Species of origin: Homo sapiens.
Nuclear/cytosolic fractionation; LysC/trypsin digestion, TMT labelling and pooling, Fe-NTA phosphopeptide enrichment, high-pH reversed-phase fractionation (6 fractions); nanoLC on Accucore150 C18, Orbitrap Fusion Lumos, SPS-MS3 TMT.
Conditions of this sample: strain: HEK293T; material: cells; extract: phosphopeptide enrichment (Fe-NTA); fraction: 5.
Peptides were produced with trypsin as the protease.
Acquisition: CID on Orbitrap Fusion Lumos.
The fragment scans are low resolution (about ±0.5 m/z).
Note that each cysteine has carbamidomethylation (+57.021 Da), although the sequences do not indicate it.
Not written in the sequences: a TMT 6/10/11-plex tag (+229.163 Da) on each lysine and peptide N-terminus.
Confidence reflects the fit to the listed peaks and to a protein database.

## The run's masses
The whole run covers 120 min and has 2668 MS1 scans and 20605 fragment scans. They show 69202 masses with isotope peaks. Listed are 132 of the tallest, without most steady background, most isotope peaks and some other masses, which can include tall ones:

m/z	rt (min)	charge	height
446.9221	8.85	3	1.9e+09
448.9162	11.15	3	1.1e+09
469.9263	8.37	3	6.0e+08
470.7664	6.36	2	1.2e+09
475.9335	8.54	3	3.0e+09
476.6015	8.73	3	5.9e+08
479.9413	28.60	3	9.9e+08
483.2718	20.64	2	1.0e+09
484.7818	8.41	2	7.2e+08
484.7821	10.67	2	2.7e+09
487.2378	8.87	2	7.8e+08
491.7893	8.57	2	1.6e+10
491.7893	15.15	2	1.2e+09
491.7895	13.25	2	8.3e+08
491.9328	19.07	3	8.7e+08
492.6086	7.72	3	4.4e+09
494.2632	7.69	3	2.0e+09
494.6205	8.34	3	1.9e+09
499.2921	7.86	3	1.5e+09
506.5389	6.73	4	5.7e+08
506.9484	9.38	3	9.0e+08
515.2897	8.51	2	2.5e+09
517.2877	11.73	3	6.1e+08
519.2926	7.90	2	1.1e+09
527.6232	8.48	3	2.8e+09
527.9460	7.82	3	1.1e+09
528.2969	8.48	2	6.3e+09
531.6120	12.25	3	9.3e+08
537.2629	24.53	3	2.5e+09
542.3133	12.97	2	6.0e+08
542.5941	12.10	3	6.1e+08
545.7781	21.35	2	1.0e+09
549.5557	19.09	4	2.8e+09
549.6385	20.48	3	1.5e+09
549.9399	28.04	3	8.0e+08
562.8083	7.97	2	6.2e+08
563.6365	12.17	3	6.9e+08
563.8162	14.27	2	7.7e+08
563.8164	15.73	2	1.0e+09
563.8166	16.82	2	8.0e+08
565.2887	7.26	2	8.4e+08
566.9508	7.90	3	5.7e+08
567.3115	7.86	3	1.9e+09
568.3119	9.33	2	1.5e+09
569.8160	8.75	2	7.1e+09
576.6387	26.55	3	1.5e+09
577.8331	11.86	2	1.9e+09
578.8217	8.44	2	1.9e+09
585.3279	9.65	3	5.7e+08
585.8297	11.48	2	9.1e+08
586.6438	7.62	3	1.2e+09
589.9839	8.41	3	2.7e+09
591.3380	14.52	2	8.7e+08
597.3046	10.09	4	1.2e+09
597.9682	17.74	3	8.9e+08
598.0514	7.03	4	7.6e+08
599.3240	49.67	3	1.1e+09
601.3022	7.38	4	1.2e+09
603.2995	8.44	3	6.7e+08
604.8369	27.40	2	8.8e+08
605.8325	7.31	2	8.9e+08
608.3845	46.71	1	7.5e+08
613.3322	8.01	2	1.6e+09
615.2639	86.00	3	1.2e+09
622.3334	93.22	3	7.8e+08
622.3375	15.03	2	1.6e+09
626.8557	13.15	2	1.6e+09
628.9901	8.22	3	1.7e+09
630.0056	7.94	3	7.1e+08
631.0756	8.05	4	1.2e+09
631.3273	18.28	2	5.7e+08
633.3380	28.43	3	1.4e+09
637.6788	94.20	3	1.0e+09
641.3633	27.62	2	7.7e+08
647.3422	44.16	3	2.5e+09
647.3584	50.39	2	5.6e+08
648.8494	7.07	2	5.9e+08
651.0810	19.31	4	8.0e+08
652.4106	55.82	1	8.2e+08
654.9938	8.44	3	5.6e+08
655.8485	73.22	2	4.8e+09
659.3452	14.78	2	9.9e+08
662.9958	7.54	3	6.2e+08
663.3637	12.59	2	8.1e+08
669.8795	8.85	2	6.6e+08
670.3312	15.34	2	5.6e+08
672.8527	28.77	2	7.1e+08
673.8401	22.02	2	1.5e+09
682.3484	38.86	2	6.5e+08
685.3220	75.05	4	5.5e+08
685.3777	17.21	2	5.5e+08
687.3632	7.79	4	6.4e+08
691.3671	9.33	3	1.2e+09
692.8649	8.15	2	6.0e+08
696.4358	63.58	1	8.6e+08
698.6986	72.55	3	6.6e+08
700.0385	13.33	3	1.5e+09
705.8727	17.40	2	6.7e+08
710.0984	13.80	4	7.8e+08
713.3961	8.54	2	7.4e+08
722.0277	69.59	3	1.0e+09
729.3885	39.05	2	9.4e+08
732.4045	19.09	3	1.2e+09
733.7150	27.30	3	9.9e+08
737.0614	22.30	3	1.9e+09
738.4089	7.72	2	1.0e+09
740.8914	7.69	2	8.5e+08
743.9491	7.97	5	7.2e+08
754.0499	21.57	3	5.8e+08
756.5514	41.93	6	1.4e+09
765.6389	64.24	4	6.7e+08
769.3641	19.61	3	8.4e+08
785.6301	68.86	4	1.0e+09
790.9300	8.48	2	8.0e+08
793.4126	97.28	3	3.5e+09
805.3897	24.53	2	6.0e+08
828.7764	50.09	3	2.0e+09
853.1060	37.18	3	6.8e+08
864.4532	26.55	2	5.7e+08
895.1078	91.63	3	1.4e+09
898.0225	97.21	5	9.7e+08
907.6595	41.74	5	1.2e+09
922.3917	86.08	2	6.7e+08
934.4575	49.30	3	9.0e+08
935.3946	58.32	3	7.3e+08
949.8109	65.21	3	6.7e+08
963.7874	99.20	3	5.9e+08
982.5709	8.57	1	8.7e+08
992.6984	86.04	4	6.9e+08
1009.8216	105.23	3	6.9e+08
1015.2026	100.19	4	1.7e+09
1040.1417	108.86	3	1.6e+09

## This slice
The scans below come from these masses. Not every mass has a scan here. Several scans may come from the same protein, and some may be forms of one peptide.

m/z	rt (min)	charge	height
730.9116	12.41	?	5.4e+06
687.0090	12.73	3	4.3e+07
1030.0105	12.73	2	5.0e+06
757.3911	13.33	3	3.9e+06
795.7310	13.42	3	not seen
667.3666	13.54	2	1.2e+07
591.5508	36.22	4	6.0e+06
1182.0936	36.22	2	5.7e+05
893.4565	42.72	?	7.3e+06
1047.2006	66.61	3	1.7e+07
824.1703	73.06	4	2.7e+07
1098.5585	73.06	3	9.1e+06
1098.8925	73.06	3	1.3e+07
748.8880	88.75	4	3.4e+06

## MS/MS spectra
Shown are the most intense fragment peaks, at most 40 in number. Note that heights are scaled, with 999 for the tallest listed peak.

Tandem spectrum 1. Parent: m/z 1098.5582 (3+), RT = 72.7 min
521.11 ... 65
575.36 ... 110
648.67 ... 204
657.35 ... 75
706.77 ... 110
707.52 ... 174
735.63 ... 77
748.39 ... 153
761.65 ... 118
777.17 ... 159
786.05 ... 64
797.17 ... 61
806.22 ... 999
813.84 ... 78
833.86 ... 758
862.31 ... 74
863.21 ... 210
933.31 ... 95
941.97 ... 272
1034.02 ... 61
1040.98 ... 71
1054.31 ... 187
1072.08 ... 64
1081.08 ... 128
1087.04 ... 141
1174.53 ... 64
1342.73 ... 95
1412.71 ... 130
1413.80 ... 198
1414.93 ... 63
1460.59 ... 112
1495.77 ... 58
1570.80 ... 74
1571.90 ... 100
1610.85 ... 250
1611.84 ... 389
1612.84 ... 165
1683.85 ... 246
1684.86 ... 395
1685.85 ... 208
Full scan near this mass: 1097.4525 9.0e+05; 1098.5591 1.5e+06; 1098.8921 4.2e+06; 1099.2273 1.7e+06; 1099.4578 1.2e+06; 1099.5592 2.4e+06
Ranked matches:
* QEGPATQVDSAVGTLPATS(ph)PQSTSVQAK (70%)
* QEGPATQVDSAVGTLPAT(ph)SPQSTSVQAK (10%)
* QEGPATQVDSAVGTLPATSPQS(ph)TSVQAK (5%)
* something else (15%)
Localization is not certain.
Protein: a variant or close relative of Treacle protein (TCOF1, Q13428)
Ion assignments under the best match:
y_3 575.36
y_5 761.65
y_13 1610.85
y_13++ 806.22
y_14++ 862.31
b_12 1412.71
b_13++ 735.63
b_14 1570.80
b_14++ 786.05
b_15 1683.85
y_12-H2O 1495.77
y_14-H3PO4++ 813.84
b_14-H2O++ 777.17
b_15-H2O++ 833.86
y_16++ or y_17-H3PO4++ 941.97

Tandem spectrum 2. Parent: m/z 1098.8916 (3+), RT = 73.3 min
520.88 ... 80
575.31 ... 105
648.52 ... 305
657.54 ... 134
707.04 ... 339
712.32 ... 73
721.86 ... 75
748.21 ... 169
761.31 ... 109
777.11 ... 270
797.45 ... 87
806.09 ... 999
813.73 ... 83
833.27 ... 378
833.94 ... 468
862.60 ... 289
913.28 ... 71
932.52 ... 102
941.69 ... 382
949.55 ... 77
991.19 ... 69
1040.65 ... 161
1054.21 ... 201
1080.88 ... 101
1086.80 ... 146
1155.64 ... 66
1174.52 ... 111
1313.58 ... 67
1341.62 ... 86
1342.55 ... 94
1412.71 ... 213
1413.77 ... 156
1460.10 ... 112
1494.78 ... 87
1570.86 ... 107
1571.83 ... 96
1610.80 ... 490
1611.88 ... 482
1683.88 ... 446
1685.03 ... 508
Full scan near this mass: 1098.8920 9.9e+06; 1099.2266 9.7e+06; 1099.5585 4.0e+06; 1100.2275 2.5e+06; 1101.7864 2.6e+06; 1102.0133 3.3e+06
Ranked matches:
* QEGPATQVDSAVGTLPATS(ph)PQSTSVQAK with an M+1 precursor (90%)
Protein: a variant or close relative of Treacle protein (TCOF1, Q13428)
Ion assignments:
y_3 575.31
y_5 761.31
y_7 949.55
y_9 1174.52
y_10 1341.62
y_11++ 721.86
y_13 1610.80
y_13++ 806.09
y_15++ 913.28
y_16++ 941.69
y_17++ 991.19
b_5 712.32
b_8 1040.65
b_8++ 520.88
b_9 1155.64
b_11 1313.58
b_12 1412.71
b_12++ 707.04
b_14 1570.86
b_15 1683.88
b_14-H2O++ 777.11
b_15-H2O++ 833.27
b_11++ or y_4-NH3 657.54
y_14-H3PO4++ or b_6 813.73
y_6 or y_14++ 862.60
y_7-NH3 or y_16-H2O++ 932.52
b_27++ or y_27-H2O++ 1460.10
b_12 iso1 1413.77
b_14 iso1 1571.83
y_13 iso1 1611.88
b_15 iso1 1685.03

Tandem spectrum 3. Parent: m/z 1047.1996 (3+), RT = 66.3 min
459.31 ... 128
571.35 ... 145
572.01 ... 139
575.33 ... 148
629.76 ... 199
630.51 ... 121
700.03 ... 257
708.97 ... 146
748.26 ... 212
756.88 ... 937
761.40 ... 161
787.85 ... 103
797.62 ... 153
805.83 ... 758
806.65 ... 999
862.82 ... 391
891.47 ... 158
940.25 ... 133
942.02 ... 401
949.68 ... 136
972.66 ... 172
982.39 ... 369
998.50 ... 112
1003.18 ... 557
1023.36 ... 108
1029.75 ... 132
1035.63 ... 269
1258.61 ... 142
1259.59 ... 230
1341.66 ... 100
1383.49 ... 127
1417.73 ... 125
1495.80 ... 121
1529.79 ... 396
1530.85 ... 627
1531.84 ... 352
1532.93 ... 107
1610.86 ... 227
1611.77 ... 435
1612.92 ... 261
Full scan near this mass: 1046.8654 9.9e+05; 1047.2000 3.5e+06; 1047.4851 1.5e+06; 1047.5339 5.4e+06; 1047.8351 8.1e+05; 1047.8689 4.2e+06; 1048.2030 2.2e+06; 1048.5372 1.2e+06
Ranked matches:
* TQPSSGVDSAVGTLPATS(ph)PQSTSVQAK (80%)
* something else (20%)
Protein: Treacle protein (TCOF1, Q13428), if the peptide is right
Ion assignments:
y_3 575.33
y_5 761.40
y_7 949.68
y_10 1341.66
y_13 1610.86
y_13++ 805.83
y_14++ 862.82
b_2 459.31
b_11 1258.61
b_13++ 708.97
b_14 1529.79
y_12-H2O 1495.80
b_13-H2O++ 700.03
y_13-H3PO4++ or b_14-H2O++ 756.88

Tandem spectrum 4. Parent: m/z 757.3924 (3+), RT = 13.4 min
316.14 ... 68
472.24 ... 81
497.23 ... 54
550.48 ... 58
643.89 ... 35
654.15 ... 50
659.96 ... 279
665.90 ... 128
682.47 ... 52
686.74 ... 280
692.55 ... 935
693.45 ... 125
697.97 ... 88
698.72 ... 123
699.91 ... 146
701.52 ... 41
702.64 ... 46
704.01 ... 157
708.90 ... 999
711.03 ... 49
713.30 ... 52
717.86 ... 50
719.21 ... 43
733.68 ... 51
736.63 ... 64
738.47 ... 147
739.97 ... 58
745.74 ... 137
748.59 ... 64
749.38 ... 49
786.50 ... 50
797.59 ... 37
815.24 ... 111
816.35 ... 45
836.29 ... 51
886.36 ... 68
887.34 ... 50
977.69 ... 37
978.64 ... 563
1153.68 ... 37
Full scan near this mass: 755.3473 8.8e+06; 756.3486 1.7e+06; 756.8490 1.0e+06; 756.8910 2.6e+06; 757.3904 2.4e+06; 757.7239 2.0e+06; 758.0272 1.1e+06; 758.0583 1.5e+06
Ranked matches:
* AGTATSPAGSSPAVAGGTQRPAE (30%)
* something else (70%)
Protein: Treacle protein (TCOF1, Q13428), if the peptide is right
Ion assignments:
y_3 316.14
y_4 472.24
y_12 1153.68
y_15++ or b_14++ 692.55
y_8 or b_7 815.24

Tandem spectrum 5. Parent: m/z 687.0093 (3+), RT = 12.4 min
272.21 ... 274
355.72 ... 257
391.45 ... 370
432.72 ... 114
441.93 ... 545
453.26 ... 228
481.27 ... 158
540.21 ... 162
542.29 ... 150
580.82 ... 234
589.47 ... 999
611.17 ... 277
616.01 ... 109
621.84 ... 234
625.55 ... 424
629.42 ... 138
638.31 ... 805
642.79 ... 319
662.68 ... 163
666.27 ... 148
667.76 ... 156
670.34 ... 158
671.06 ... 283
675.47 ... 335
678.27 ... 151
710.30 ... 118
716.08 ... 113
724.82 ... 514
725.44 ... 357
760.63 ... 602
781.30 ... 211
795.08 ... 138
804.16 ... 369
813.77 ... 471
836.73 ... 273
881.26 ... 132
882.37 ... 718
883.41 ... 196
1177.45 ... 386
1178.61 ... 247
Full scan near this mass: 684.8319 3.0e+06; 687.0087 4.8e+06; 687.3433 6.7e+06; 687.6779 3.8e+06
Ranked matches:
* SPAGPAATPAQAQAAST(ph)PR (85%)
* SPAGPAATPAQAQAAS(ph)TPR (10%)
Localization is not certain.
Protein: Treacle protein (TCOF1, Q13428)
Ion assignments under the best match:
y_2 272.21
y_3 453.26
y_5 611.17
y_8 881.26
y_11 1177.45
y_11++ 589.47
y_13++ 675.47
b_4 542.29
b_6 710.30
b_6++ 355.72
b_7 781.30
b_8 882.37
b_12++ 625.55
b_14++ 724.82
b_15++ 760.63
b_16++ 804.16
y_13-H2O++ 666.27
b_9-H2O++ 481.27
b_14-H2O++ 716.08
b_16-H2O++ 795.08
y_4 or y_11-H3PO4++ 540.21
b_8 iso1 883.41

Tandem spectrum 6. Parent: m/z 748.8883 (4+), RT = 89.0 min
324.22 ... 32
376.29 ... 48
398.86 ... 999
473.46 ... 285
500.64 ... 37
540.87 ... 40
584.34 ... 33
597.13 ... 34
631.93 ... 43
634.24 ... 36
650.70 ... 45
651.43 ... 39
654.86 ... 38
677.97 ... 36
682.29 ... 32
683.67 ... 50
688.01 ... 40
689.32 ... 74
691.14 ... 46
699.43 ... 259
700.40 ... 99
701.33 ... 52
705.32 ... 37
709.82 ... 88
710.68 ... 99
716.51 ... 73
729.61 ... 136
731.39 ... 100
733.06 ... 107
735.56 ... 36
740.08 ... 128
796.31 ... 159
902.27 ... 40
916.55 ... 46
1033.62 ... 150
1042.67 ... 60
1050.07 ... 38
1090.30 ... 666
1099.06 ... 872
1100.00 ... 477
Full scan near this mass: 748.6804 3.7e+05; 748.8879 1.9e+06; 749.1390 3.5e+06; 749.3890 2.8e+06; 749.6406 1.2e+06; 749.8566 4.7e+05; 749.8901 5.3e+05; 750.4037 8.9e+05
Ranked matches:
* ADTTT(ph)PTTIDPIHEPPSLPPEPK (30%)
* ADTTTPTTIDPIHEPPS(ph)LPPEPK (25%)
* ADT(ph)TTPTTIDPIHEPPSLPPEPK (15%)
* ADTT(ph)TPTTIDPIHEPPSLPPEPK (10%)
* something else (20%)
Localization is not certain.
Protein: Bromodomain-containing protein 4 (BRD4, O60885), if the peptide is right
Ion assignments under the best match:
y_1 376.29
y_2 473.46
y_4 699.43
y_5 796.31
y_5++ 398.86
b_17++ 1042.67
b_18++ 1099.06
y_3-H2O 584.34
b_17-H2O++ 1033.62
b_18-H3PO4++ 1050.07
b_18-H2O++ 1090.30
y_4 iso1 700.40

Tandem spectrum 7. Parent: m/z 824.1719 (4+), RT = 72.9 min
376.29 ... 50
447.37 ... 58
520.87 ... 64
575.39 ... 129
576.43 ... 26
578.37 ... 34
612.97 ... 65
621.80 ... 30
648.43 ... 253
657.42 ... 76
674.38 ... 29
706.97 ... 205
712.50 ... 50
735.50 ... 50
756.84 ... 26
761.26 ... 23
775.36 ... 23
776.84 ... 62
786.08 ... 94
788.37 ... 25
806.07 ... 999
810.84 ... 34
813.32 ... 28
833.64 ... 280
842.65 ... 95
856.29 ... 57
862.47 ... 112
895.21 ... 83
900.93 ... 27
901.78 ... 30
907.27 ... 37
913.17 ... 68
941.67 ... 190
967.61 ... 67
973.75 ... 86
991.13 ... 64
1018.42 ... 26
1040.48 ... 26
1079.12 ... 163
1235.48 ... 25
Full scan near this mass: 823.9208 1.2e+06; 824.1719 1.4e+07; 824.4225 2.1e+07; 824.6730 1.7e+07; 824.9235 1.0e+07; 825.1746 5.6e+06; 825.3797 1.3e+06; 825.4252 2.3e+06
Ranked matches:
* QEGPATQVDSAVGTLPATS(ph)PQSTSVQAK (60%)
* QEGPATQVDSAVGTLPATSPQS(ph)TSVQAK (15%)
* QEGPATQVDSAVGTLPAT(ph)SPQSTSVQAK (10%)
* something else (15%)
Localization is not certain.
Protein: a variant or close relative of Treacle protein (TCOF1, Q13428)
Ion assignments under the best match:
y_1 376.29
y_2 447.37
y_3 575.39
y_4 674.38
y_13++ 806.07
y_15++ 913.17
y_17++ 991.13
b_5 712.50
b_8 1040.48
b_12++ 706.97
b_14++ 786.08
b_15++ 842.65
b_15-H2O++ 833.64
y_6 or y_14++ 862.47
y_16++ or b_7 941.67
y_3 iso1 576.43

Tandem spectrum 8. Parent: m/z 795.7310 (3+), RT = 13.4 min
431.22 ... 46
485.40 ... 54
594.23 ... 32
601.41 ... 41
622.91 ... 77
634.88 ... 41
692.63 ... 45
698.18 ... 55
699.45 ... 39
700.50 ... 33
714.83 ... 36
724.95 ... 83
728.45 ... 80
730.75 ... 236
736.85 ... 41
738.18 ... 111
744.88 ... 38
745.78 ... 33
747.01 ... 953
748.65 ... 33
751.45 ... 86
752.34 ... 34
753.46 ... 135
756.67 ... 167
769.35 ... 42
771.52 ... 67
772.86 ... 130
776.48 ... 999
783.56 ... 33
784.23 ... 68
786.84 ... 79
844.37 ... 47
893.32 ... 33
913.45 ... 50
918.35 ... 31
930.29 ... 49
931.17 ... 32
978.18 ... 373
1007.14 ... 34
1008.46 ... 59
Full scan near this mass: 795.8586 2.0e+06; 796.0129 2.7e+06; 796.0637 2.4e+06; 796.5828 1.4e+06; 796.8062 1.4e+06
Ranked matches:
* AGTATSPAGSSPAVAGGTQRPAED (60%)
* something else (40%)
Protein: Treacle protein (TCOF1, Q13428), if the peptide is right
Ion assignments:
y_9 930.29
b_15++ 728.45
b_16++ 756.67
b_20++ 978.18
b_17-H2O++ 776.48
y_9 iso1 931.17

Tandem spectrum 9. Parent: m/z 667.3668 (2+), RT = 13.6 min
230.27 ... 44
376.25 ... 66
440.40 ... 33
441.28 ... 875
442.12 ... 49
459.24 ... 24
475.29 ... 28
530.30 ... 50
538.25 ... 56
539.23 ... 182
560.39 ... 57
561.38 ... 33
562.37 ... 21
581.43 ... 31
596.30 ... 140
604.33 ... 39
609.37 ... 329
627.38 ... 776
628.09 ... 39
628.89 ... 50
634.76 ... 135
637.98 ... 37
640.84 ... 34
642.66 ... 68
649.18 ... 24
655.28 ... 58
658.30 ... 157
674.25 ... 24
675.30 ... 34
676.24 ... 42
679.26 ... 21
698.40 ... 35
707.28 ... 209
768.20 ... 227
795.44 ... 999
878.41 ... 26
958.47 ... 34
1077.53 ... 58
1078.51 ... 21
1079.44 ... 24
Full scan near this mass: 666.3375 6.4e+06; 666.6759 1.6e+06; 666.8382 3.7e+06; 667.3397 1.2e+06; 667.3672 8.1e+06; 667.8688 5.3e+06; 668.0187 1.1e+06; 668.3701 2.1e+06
Ranked matches:
* GAT(ph)PAPPGK (99%)
Protein: Treacle protein (TCOF1, Q13428)
Ion assignments:
y_1 376.25
y_3 530.30
y_4 627.38
y_5 698.40
y_6 795.44
b_3 539.23
b_5 707.28
y_7-H3PO4 878.41
y_8-H3PO4++ 475.29
b_3-H3PO4 441.28
b_4-H3PO4 538.25
b_5-H3PO4 609.37
a_5 679.26
prec-H2O++ 658.30
b_3-H3PO4 iso1 442.12

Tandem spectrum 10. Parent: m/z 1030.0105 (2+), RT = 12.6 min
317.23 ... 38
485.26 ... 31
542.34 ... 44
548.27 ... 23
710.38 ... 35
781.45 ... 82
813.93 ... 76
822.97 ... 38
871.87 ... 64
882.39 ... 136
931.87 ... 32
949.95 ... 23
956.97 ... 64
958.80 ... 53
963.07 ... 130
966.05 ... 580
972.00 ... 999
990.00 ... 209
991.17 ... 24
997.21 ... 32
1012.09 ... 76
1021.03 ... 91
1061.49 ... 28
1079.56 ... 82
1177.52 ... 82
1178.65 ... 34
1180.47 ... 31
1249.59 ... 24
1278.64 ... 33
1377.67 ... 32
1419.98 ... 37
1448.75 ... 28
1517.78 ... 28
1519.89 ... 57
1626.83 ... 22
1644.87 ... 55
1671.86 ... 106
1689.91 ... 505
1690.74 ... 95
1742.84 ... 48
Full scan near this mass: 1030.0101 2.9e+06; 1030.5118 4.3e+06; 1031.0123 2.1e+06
The same neutral mass as scan 5, at another charge and at about the same time. The peaks in common include scan 5's b_4, b_6, b_7, b_8 and y_11.
Ranked matches:
* SPAGPAATPAQAQAAST(ph)PR (85%)
* SPAGPAATPAQAQAAS(ph)TPR (15%)
Localization is not certain.
Protein: Treacle protein (TCOF1, Q13428)
Ion assignments under the best match:
y_11 1177.52
y_12 1278.64
y_15 1517.78
y_18 1742.84
y_18++ 871.87
b_1 317.23
b_3 485.26
b_4 542.34
b_6 710.38
b_7 781.45
b_8 882.39
b_11 1178.65
b_12 1249.59
b_13 1377.67
b_14 1448.75
b_15 1519.89
y_11-H3PO4 1079.56
y_12-H3PO4 1180.47
y_18-H3PO4 1644.87
y_18-H3PO4++ 822.97
b_17-H3PO4 1689.91
prec-H2O++ 1021.03
b_17-H3PO4 iso1 1690.74

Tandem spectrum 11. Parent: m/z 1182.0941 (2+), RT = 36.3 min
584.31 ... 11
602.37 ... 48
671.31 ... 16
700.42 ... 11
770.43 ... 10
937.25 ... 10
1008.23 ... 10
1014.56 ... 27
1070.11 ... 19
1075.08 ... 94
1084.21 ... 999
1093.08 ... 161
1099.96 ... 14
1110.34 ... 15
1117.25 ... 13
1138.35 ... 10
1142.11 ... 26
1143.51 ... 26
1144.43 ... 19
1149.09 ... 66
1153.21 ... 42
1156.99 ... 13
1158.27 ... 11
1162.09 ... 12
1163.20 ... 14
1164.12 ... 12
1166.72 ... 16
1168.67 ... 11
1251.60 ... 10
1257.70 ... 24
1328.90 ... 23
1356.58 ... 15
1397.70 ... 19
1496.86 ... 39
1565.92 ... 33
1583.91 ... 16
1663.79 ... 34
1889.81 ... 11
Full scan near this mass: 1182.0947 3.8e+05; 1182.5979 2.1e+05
Ranked matches:
* KLGAGEGGEAS(ph)VS(ph)PEK (90%)
Protein: Treacle protein (TCOF1, Q13428)
Ion assignments:
y_3 602.37
b_6 1014.56
b_9 1257.70
b_10 1328.90
y_4-H3PO4 671.31
y_5-H3PO4 770.43
y_10-H3PO4 1251.60
y_14-H3PO4 1565.92
b_11-H3PO4 1397.70
b_12-H3PO4 1496.86
b_15-H3PO4 1889.81

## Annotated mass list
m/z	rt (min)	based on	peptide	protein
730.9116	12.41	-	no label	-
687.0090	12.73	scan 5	SPAGPAATPAQAQAAST(ph)PR (site uncertain)	TCOF1
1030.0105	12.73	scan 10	SPAGPAATPAQAQAAST(ph)PR (site uncertain)	TCOF1
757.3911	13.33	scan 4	AGTATSPAGSSPAVAGGTQRPAE (only a guess)	TCOF1, if the peptide is right
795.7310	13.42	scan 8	AGTATSPAGSSPAVAGGTQRPAED (uncertain)	TCOF1, if the peptide is right
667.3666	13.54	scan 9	GAT(ph)PAPPGK	TCOF1
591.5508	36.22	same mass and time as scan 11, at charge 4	KLGAGEGGEAS(ph)VS(ph)PEK	TCOF1
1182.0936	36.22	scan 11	KLGAGEGGEAS(ph)VS(ph)PEK	TCOF1
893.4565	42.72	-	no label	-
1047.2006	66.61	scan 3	TQPSSGVDSAVGTLPATS(ph)PQSTSVQAK (uncertain)	TCOF1, if the peptide is right
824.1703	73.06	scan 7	QEGPATQVDSAVGTLPATS(ph)PQSTSVQAK (site uncertain)	a variant or close relative of TCOF1
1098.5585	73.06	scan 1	QEGPATQVDSAVGTLPATS(ph)PQSTSVQAK (site uncertain)	a variant or close relative of TCOF1
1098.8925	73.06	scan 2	QEGPATQVDSAVGTLPATS(ph)PQSTSVQAK with an M+1 precursor	a variant or close relative of TCOF1
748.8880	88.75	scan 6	ADTTT(ph)PTTIDPIHEPPSLPPEPK (only a guess)	BRD4, if the peptide is right

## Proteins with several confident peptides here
- Scans 1, 2, 5, 7, 9, 10 and 11: 4 peptides of Treacle protein (TCOF1, Q13428) or of its close relatives. Scans 3, 4 and 8 may belong here too.